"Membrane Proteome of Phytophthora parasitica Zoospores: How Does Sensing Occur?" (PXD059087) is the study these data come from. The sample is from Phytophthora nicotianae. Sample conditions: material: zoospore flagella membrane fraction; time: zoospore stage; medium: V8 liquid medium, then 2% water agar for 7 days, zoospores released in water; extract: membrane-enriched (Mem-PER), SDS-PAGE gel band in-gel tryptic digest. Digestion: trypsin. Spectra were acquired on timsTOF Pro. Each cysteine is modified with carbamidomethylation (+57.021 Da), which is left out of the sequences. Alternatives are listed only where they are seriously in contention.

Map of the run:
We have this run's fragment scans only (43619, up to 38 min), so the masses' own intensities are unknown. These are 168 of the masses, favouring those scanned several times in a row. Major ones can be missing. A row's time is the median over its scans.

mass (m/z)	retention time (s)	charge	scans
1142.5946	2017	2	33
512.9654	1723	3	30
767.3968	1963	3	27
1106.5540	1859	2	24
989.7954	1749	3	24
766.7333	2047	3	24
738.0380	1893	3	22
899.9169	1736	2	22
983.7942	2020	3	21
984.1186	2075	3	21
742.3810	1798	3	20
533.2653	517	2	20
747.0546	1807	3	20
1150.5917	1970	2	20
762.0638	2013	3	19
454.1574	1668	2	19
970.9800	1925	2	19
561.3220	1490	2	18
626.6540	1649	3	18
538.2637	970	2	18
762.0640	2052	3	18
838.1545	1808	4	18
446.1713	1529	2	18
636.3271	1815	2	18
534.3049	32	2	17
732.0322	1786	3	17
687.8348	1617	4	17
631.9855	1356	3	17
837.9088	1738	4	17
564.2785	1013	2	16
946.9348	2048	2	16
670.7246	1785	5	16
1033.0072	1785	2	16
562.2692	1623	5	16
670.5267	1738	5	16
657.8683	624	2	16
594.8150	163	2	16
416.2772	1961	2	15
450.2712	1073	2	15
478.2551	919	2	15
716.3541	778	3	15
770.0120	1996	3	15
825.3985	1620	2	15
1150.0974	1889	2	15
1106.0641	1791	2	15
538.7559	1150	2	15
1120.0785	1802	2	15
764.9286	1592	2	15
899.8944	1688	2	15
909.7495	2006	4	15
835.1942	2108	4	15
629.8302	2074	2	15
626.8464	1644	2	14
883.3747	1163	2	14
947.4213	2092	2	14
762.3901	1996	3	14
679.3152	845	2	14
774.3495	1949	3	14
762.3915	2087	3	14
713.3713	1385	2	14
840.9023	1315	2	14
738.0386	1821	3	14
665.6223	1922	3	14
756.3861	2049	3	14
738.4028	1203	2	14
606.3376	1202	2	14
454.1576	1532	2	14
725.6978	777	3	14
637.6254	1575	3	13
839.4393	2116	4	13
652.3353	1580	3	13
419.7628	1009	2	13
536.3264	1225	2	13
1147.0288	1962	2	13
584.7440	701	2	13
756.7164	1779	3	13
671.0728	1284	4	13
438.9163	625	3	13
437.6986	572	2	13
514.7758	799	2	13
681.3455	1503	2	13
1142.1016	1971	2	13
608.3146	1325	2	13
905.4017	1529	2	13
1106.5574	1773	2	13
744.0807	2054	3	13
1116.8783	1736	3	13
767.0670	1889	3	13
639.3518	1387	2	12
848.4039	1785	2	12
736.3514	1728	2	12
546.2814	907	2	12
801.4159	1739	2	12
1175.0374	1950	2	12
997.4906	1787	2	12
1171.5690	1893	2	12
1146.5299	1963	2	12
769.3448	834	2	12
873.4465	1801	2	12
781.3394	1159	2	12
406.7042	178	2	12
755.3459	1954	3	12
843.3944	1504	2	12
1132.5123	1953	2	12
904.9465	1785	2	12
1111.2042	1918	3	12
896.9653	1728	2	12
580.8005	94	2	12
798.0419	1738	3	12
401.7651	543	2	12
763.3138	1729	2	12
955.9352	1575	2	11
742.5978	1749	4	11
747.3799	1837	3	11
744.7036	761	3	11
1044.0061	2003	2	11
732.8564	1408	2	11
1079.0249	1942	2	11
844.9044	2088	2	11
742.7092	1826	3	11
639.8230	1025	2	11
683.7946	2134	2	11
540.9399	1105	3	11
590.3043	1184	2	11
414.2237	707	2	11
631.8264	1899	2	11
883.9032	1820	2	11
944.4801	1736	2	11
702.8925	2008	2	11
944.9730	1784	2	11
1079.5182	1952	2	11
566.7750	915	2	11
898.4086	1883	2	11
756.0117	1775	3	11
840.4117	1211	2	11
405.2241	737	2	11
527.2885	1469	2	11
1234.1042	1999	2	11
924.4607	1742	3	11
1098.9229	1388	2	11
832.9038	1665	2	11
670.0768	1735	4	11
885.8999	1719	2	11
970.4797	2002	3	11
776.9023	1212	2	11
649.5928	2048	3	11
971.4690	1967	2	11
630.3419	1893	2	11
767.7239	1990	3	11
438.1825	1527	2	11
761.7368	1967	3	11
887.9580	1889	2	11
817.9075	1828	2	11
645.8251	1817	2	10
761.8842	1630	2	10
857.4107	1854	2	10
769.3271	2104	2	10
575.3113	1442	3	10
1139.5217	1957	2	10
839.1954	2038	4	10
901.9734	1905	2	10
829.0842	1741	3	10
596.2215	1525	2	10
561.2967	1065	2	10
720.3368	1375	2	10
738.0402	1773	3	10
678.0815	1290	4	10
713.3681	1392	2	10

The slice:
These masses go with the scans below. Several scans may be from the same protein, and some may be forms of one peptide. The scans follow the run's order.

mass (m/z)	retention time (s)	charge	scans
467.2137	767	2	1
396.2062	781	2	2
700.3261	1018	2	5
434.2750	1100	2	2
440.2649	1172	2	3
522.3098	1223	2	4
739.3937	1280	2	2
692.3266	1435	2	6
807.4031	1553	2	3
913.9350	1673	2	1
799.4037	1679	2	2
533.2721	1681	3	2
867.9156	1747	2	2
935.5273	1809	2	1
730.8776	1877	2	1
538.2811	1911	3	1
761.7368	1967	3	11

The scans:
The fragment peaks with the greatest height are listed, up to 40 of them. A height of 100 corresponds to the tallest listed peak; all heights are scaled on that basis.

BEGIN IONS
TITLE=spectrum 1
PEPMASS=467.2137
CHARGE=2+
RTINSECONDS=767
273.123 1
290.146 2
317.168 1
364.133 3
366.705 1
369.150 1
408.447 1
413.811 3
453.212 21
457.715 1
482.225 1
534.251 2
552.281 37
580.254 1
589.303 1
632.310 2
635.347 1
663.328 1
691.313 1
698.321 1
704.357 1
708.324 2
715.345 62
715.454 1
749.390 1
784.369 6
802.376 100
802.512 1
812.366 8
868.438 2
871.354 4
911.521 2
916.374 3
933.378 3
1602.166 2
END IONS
Likeliest peptide: MSYVYDR
Assignment confidence: very high
From: Vesicle-associated membrane protein 7B (AM587_10016607, W2P8L6)
Assignments:
  802.376 y6
  715.345 y5
  552.281 y4
  453.212 y3
  784.369 y6-H2O
  364.133 b3-H2O
  290.146 y2
  698.321 y5-NH3
  273.123 y2-NH3

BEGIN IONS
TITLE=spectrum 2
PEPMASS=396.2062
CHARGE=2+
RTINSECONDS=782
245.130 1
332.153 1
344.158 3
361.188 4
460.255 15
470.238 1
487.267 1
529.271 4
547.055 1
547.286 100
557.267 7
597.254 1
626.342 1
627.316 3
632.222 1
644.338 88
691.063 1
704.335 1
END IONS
Likeliest peptide: FPSVADR
Assignment confidence: very high
From: Golgi apparatus membrane protein TVP15 (AM587_10016633, W2LL97)
Assignments:
  547.286 y5
  644.338 y6
  460.255 y4
  529.271 y5-H2O
  361.188 y3
  344.158 y3-NH3
  627.316 y6-NH3
  245.130 b2

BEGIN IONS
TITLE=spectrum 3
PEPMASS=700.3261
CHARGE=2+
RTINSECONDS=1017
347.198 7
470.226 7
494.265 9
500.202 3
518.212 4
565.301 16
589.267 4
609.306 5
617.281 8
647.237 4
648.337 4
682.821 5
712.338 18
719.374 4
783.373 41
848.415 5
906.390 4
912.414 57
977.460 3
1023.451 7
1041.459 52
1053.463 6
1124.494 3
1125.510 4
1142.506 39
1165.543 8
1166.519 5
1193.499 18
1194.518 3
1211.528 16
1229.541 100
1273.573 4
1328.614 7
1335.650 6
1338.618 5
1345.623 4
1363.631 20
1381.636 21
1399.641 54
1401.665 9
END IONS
Likeliest peptide: AVSTEEAM[+15.9949]AFAEK
Assignment confidence: very high
From: Uncharacterized protein (L915_10152, W2GPP6)
Assignments:
  1229.541 y11
  912.414 y8
  1399.641 prec
  1041.459 y9
  783.373 y7
  1142.506 y10
  712.338 y6
  1211.528 y11-H2O
  565.301 y5
  494.265 y4
  1165.543 y11-CH4SO
  617.281 b6
  1328.614 y12
  470.226 b5-H2O
  347.198 y3
  1023.451 y9-H2O
  1053.463 b10
  848.415 y8-CH4SO
  719.374 y7-CH4SO
  648.337 y6-CH4SO
  906.390 b9
  1124.494 b11
  977.460 y9-CH4SO

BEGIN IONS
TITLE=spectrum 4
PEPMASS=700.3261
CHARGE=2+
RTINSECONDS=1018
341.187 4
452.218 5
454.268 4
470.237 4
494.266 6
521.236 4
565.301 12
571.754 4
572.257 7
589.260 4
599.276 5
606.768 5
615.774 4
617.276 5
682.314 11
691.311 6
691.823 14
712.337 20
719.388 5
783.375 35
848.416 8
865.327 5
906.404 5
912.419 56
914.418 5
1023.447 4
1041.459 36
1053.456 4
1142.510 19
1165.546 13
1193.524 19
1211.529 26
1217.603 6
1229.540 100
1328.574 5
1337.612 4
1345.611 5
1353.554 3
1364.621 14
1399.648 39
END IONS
Same precursor as scan 3 and at about the same time. Shared peaks include scan 3's y4, y5, y6, y7, y8, y9, y10 and y11.
Likeliest peptide: AVSTEEAM[+15.9949]AFAEK
Assignment confidence: very high
From: Uncharacterized protein (L915_10152, W2GPP6)
Assignments:
  1229.540 y11
  912.419 y8
  1399.648 prec
  1041.459 y9
  783.375 y7
  1211.529 y11-H2O
  712.337 y6
  1142.510 y10
  691.823 prec-NH3 2+
  1165.546 y11-CH4SO
  565.301 y5
  848.416 y8-CH4SO
  494.266 y4
  617.276 b6
  906.404 b9
  599.276 b6-H2O
  606.768 y11-NH3 2+
  341.187 b4-H2O
  571.754 y10 2+
  1053.456 b10
  1023.447 y9-H2O
  521.236 y9 2+

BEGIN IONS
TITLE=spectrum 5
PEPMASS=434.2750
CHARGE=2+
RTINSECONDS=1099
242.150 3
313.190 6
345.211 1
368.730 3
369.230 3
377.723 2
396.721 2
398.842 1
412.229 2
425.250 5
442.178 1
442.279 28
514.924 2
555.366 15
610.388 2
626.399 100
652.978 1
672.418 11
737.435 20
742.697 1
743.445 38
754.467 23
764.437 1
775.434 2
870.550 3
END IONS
Likeliest peptide: LQALPAVR
Assignment confidence: very high
From: Nuclear transport factor 2 (AM587_10006657, W2KVH4)
Assignments:
  626.399 y6
  442.279 y4
  754.467 y7
  737.435 y7-NH3
  555.366 y5
  313.190 b3
  425.250 y4-NH3
  242.150 b2

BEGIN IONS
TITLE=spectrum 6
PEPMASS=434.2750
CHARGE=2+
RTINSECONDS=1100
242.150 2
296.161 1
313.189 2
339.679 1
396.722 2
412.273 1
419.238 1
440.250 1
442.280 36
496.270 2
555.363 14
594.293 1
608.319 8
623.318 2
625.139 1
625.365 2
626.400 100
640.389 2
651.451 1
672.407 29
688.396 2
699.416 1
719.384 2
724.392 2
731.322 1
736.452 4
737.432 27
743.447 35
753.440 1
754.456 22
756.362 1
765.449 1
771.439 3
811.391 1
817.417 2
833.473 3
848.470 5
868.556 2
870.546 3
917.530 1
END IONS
The same precursor as scan 5 and at about the same time. The peaks in common include that scan's b2, b3, y4, y5, y6 and y7.
Likeliest peptide: LQALPAVR
Assignment confidence: very high
From: Nuclear transport factor 2 (AM587_10006657, W2KVH4)
Assignments:
  626.400 y6
  442.280 y4
  737.432 y7-NH3
  754.456 y7
  555.363 y5
  313.189 b3
  242.150 b2
  296.161 b3-NH3

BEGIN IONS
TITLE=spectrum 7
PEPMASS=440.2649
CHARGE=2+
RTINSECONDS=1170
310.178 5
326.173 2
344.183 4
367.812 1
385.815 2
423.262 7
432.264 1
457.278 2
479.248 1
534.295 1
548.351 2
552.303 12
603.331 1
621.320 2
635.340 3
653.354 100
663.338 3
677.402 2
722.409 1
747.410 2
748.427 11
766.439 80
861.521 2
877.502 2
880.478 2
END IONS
Likeliest peptide: ILTEIYK
Assignment confidence: high
Other contenders: LITELYK [very low]
These differ only by I and L, which have the same mass.
From: Uncharacterized protein (L915_10152, W2GPP6)
Assignments under the best match:
  653.354 y5
  766.439 y6
  552.303 y4
  748.427 y6-H2O
  423.262 y3
  310.178 y2
  344.183 int(LTE)
  635.340 y5-H2O
  326.173 int(LTE-H2O)
  534.295 y4-H2O

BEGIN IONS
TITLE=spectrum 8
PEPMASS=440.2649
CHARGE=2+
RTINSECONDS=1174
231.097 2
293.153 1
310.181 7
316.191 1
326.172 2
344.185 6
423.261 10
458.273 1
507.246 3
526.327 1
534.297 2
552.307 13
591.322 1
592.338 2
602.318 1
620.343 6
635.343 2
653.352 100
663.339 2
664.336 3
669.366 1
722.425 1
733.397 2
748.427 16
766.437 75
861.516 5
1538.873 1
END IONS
Same precursor as scan 7 and at about the same time. Shared peaks include that scan's y2, y3, y4, y5 and y6.
Likeliest peptide: ILTEIYK
Assignment confidence: very high
From: Uncharacterized protein (L915_10152, W2GPP6)
Assignments:
  653.352 y5
  766.437 y6
  748.427 y6-H2O
  552.307 y4
  423.261 y3
  310.181 y2
  344.185 int(LTE)
  507.246 int(TEIY)
  635.343 y5-H2O
  326.172 int(LTE-H2O)
  231.097 int(TE)
  534.297 y4-H2O
  293.153 y2-NH3

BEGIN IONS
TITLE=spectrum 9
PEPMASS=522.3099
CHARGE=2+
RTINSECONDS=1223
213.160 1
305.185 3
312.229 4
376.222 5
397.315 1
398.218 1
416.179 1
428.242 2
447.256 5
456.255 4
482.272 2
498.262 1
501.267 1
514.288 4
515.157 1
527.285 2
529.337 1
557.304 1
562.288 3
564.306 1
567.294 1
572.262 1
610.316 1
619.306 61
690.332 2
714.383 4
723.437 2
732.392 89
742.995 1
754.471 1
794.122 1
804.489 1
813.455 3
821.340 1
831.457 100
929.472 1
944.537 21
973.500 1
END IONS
Likeliest peptide: VLVLGDAATGK
Assignment confidence: very high
From: Ras-related protein Rab (AM587_10012969, A0A0W8DX21)
Assignments:
  831.457 y9
  732.392 y8
  619.306 y7
  944.537 y10
  447.256 y5
  376.222 y4
  714.383 y8-H2O
  312.229 b3
  813.455 y9-H2O
  562.288 y6
  305.185 y3
  213.160 b2

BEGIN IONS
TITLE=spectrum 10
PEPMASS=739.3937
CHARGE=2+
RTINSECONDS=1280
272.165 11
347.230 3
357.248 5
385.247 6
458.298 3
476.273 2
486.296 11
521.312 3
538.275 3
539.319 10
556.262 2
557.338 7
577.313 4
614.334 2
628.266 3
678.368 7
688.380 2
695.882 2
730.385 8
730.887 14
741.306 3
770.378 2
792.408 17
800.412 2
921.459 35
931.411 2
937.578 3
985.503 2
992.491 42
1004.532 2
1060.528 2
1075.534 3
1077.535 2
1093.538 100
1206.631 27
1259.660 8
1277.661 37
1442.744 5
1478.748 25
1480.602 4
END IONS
Likeliest peptide: SIAITAENTTESIK
Assignment confidence: very high
From: Uncharacterized protein (L915_10152, W2GPP6)
Assignments:
  1093.538 y10
  992.491 y9
  1277.661 y12
  921.459 y8
  1206.631 y11
  792.408 y7
  730.887 prec-NH3 2+
  486.296 b5
  272.165 b3
  539.319 b6-H2O
  1259.660 y12-H2O
  730.385 prec-H2O 2+
  678.368 y6
  557.338 b6
  385.247 b4
  357.248 a4
  577.313 y5
  1075.534 y10-H2O
  347.230 y3
  458.298 a5
  538.275 y10-H2O 2+
  800.412 b8
  695.882 y13 2+
  985.503 b10-NH3
  476.273 y4

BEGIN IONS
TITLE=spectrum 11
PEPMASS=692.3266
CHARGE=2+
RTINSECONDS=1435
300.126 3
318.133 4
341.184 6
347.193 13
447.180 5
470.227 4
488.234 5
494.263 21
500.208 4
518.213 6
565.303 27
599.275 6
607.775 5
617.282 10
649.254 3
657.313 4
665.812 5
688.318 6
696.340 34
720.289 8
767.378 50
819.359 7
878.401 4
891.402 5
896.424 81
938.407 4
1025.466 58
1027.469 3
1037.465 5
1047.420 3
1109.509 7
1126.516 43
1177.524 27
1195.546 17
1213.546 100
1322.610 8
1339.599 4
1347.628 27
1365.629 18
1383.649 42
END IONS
Compared with scan 3, the neutral mass is about 16.00 Da lighter. Recurring here: that scan's b6, y3, y4 and y5. Moved by the same mass: scan 3's b10 to 1037.465, y6 to 696.340, y7 to 767.378, y8 to 896.424, y9 to 1025.466.
Likeliest peptide: AVSTEEAMAFAEK
Assignment confidence: very high
From: Uncharacterized protein (L915_10152, W2GPP6)
Assignments:
  1213.546 y11
  896.424 y8
  1025.466 y9
  767.378 y7
  1126.516 y10
  1383.649 prec
  696.340 y6
  565.303 y5
  494.263 y4
  1195.546 y11-H2O
  347.193 y3
  617.282 b6
  819.359 b8
  341.184 b4-H2O
  599.275 b6-H2O
  688.318 b7
  1037.465 b10
  488.234 b5
  318.133 int(STE)
  470.227 b5-H2O

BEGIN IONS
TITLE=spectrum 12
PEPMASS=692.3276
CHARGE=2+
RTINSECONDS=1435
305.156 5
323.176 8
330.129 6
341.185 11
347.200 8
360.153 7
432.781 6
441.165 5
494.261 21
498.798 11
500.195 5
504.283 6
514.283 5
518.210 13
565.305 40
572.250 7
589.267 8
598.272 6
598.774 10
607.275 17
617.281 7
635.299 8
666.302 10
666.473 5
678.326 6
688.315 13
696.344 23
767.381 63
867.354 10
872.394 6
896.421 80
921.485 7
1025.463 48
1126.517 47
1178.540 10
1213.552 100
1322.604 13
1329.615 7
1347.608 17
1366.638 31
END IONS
Same precursor as scan 11 and at about the same time. Recurring here: that scan's y4, y5, y6, y7, y8, y9, y10 and y11.
Likeliest peptide: AVSTEEAMAFAEK
Assignment confidence: very high
From: Uncharacterized protein (L915_10152, W2GPP6)
Assignments:
  1213.552 y11
  896.421 y8
  767.381 y7
  1025.463 y9
  1126.517 y10
  565.305 y5
  696.344 y6
  494.261 y4
  607.275 y11 2+
  688.315 b7
  341.185 b4-H2O
  598.774 y11-NH3 2+
  347.200 y3
  617.281 b6
  330.129 int(EEA)
  678.326 y6-H2O
  598.272 y11-H2O 2+
  872.394 b9-H2O

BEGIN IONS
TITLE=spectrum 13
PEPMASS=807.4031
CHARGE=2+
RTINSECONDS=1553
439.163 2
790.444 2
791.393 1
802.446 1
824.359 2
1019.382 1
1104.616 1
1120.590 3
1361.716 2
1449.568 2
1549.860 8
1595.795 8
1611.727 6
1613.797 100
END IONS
Likeliest peptide: DHADANTVIM[+15.9949]LVGNK
Assignment confidence: high
From: Uncharacterized protein (L915_10152, W2GPP6)
Assignments:
  1613.797 prec
  1361.716 y13
  790.444 y7
  439.163 b4
  824.359 b8
  1104.616 y10

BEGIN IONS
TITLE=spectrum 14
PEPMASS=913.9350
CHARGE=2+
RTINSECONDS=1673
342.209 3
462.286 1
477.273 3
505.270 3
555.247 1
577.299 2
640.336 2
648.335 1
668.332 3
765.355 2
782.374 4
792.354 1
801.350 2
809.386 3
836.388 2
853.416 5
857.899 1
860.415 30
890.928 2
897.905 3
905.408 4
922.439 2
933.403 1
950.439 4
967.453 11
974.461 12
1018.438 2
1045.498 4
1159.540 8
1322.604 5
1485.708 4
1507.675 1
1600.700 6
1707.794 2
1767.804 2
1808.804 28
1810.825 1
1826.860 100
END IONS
Likeliest peptide: LLDYYNANPDADSLSR
Assignment confidence: very high
From: Vesicle-associated membrane protein 7B (AM587_10016607, W2P8L6)
Assignments:
  1826.860 prec
  860.415 y8
  974.461 y9
  967.453 b8
  1159.540 y11
  1600.700 y14
  853.416 b7
  1322.604 y12
  1045.498 y10
  950.439 b8-NH3
  782.374 b6
  342.209 b3
  477.273 a4
  668.332 b5
  505.270 b4
  765.355 b6-NH3
  577.299 y5
  836.388 b7-NH3
  640.336 a5
  648.335 y6
  555.247 int(LDYY)

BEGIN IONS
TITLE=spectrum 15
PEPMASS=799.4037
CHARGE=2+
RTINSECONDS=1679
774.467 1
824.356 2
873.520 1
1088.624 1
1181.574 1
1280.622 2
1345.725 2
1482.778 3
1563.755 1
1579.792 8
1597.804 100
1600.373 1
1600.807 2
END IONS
Relative to scan 13, the neutral mass is about 16.00 Da lighter. Shared peaks include scan 13's b8. Shifted by that mass: that scan's y10 to 1088.624, y13 to 1345.725.
Likeliest peptide: DHADANTVIMLVGNK
Assignment confidence: high
From: Uncharacterized protein (L915_10152, W2GPP6)
Assignments:
  1597.804 prec
  1482.778 y14
  1345.725 y13
  824.356 b8
  1280.622 b12
  1088.624 y10
  774.467 y7
  1181.574 b11
  873.520 y8

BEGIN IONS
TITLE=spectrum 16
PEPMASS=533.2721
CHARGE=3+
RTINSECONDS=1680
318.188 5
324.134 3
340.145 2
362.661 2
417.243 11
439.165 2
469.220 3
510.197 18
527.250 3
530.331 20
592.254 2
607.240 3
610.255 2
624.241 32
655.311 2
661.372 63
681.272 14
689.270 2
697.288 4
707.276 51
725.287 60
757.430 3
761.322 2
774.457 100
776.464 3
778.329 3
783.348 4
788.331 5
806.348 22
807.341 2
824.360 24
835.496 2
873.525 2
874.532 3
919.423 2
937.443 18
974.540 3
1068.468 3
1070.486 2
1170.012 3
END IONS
Same neutral mass as scan 15, in a different charge state and at about the same time. Recurring here: that scan's b8, y7 and y8.
Likeliest peptide: DHADANTVIMLVGNK
Assignment confidence: very high
From: Uncharacterized protein (L915_10152, W2GPP6)
Assignments:
  774.457 y7
  661.372 y6
  725.287 b7
  707.276 b7-H2O
  624.241 b6
  824.360 b8
  806.348 b8-H2O
  530.331 y5
  510.197 b5
  937.443 b9
  417.243 y4
  697.288 a7
  469.220 b9 2+
  757.430 y7-NH3
  1068.468 b10
  324.134 b3
  919.423 b9-H2O
  873.525 y8
  807.341 b8-NH3
  439.165 b4

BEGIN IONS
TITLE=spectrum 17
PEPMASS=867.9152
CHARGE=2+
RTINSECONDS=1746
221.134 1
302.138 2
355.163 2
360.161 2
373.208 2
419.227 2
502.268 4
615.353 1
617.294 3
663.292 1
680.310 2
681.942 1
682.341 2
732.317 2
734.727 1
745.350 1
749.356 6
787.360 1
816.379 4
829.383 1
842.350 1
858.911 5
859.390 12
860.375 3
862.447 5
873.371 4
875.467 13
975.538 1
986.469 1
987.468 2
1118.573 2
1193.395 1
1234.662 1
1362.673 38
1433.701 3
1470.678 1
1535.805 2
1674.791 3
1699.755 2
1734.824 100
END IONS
Likeliest peptide: EATAPFDQPYLEPTR
Assignment confidence: high
From: phospholipase D (L914_05663, W2NP12)
Assignments:
  1362.673 y11
  875.467 y7
  859.390 prec-NH3 2+
  858.911 prec-H2O 2+
  502.268 y4
  617.294 b6
  860.375 b8
  1433.701 y12
  302.138 b3
  355.163 b4-H2O
  732.317 b7
  615.353 y5

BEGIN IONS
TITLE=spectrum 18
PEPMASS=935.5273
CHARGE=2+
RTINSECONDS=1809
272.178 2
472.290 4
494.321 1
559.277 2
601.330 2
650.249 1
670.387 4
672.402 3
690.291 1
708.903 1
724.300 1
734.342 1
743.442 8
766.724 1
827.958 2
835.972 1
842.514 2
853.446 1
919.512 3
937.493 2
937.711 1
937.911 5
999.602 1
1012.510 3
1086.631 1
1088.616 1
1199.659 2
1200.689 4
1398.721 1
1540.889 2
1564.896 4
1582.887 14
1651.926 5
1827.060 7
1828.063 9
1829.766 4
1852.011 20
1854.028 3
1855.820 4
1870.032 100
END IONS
Likeliest peptide: LSSPATLNSR[+0.9840]VATVSLPR
Assignment confidence: low
From: Trypsin (P00761, Sus scrofa), a common contaminant, if the peptide is right
Assignments:
  1582.887 y15
  743.442 y7
  1651.926 y16-H2O
  670.387 b7
  1200.689 y11
  472.290 y4
  1564.896 y15-H2O
  672.402 y6
  842.514 y8
  999.602 y9
  1086.631 y10
  853.446 b9-H2O

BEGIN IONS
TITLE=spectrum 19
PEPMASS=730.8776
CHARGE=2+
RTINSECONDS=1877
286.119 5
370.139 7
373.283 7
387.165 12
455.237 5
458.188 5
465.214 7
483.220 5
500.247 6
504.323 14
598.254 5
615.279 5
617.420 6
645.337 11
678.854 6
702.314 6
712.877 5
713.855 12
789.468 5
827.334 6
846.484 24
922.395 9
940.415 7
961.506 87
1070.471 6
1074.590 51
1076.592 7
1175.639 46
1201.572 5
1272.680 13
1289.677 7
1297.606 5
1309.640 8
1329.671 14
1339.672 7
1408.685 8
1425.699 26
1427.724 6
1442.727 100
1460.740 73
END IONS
Likeliest peptide: NGNTLDNDIMLIK
Assignment confidence: very high
From: Trypsin (P00761, Sus scrofa), a common contaminant
Assignments:
  961.506 y8
  1460.740 prec
  1074.590 y9
  1175.639 y10
  846.484 y7
  504.323 y4
  1329.671 y12-NH3
  387.165 b4
  645.337 y11 2+
  373.283 y3
  1289.677 y11
  370.139 b4-NH3
  940.415 b9-NH3
  500.247 b5
  1070.471 b10-H2O
  1201.572 b11
  598.254 b6-NH3
  1297.606 b12-NH3
  286.119 b3
  458.188 int(LDND)
  615.279 b6
  483.220 b5-NH3

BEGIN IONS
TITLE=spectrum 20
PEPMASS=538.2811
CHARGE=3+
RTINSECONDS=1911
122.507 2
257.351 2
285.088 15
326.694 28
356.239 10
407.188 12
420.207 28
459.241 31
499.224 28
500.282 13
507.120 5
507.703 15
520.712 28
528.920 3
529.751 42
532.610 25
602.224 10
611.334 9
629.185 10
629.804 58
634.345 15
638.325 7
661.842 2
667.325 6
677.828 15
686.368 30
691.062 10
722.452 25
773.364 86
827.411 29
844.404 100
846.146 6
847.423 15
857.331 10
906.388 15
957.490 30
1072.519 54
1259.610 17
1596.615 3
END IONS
Likeliest peptide: LQLWDIAGQEHFR
Assignment confidence: very high
From: Ras-related protein Rab (AM587_10012969, A0A0W8DX21)
Assignments:
  844.404 y7
  773.364 y6
  629.804 y10 2+
  1072.519 y9
  459.241 y3
  957.490 y8
  532.610 prec-NH3 3+
  677.828 y11-NH3 2+
  638.325 b5-H2O

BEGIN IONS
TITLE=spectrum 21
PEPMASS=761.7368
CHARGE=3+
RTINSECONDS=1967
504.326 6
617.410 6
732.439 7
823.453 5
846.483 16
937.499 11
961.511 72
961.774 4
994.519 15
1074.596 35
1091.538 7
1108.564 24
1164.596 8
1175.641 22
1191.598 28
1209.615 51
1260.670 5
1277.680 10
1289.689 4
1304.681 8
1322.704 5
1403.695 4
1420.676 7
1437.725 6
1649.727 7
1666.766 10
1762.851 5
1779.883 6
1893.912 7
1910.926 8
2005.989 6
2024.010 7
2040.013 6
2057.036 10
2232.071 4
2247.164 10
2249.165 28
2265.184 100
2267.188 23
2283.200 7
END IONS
Against scan 19, the neutral mass is about 822.45 Da heavier. The peaks in common include that scan's y4, y7, y8, y9, y10 and y11. Moved by the same mass: scan 19's b3 to 1108.564 (b10 here), b4 to 1209.615 (b11 here), b5 to 1322.704 (b12 here), b6 to 1437.725 (b13 here), b11 to 2024.010 (b18 here).
Likeliest peptide: IITHPNFNGNTLDNDIMLIK
Assignment confidence: very high
From: Trypsin (P00761, Sus scrofa), a common contaminant
Assignments:
  961.511 y8
  1209.615 b11
  1074.596 y9
  1191.598 b11-H2O
  1108.564 b10
  1175.641 y10
  846.483 y7
  994.519 b9
  937.499 b8
  2057.036 y18
  1910.926 b17
  1304.681 b12-H2O
  2024.010 b18
  1091.538 b10-NH3
  1893.912 b17-NH3
  2283.200 prec
  732.439 y6
  2040.013 y18-NH3
  1779.883 b16
  504.326 y4
  1437.725 b13
  2005.989 b18-H2O
  617.410 y5
  823.453 b7
  1322.704 b12
  1762.851 b16-NH3
  1289.689 y11

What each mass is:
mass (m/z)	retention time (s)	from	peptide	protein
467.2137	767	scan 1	MSYVYDR	Vesicle-associated membrane protein 7B (W2P8L6)
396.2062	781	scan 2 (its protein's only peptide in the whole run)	FPSVADR	Golgi apparatus membrane protein TVP15 (W2LL97) (rests on one peptide)
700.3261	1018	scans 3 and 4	AVSTEEAM[+15.9949]AFAEK	Uncharacterized protein (W2GPP6)
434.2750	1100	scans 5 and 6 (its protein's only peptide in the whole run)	LQALPAVR	Nuclear transport factor 2 (W2KVH4) (rests on one peptide)
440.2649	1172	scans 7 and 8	ILTEIYK	Uncharacterized protein (W2GPP6)
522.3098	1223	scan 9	VLVLGDAATGK	Ras-related protein Rab (A0A0W8DX21)
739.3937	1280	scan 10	SIAITAENTTESIK	Uncharacterized protein (W2GPP6)
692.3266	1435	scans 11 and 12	AVSTEEAMAFAEK	Uncharacterized protein (W2GPP6)
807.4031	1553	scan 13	DHADANTVIM[+15.9949]LVGNK	Uncharacterized protein (W2GPP6)
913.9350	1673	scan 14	LLDYYNANPDADSLSR	Vesicle-associated membrane protein 7B (W2P8L6)
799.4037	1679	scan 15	DHADANTVIMLVGNK	Uncharacterized protein (W2GPP6)
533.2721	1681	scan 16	DHADANTVIMLVGNK	Uncharacterized protein (W2GPP6)
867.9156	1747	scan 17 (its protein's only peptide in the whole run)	EATAPFDQPYLEPTR	phospholipase D (W2NP12) (rests on one peptide)
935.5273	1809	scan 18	LSSPATLNSR[+0.9840]VATVSLPR (only a guess)	Trypsin (P00761) of Sus scrofa, a contaminant, if the peptide is right
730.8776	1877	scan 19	NGNTLDNDIMLIK	Trypsin (P00761) of Sus scrofa, a contaminant
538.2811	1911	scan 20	LQLWDIAGQEHFR	Ras-related protein Rab (A0A0W8DX21)
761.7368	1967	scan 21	IITHPNFNGNTLDNDIMLIK	Trypsin (P00761) of Sus scrofa, a contaminant

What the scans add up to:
- Scans 1 and 14: 2 peptides of Vesicle-associated membrane protein 7B (AM587_10016607, W2P8L6). These scans cover residues 43-49 and 113-128 of its 223 residues.
- Scans 3, 4, 7, 8, 10, 11, 12, 13, 15 and 16: 4 peptides of Uncharacterized protein (L915_10152, W2GPP6). These scans cover residues 112-126, 134-146, 169-175 and 197-210 of its 218 residues.
- Scans 9 and 20: 2 peptides of Ras-related protein Rab (AM587_10012969, A0A0W8DX21). These scans cover residues 16-26 and 64-76 of its 218 residues.
- Scans 19 and 21: 2 peptides of Trypsin (P00761, Sus scrofa), a common contaminant. These scans cover residues 78-97 of its 231 residues. Scan 18 may belong here too.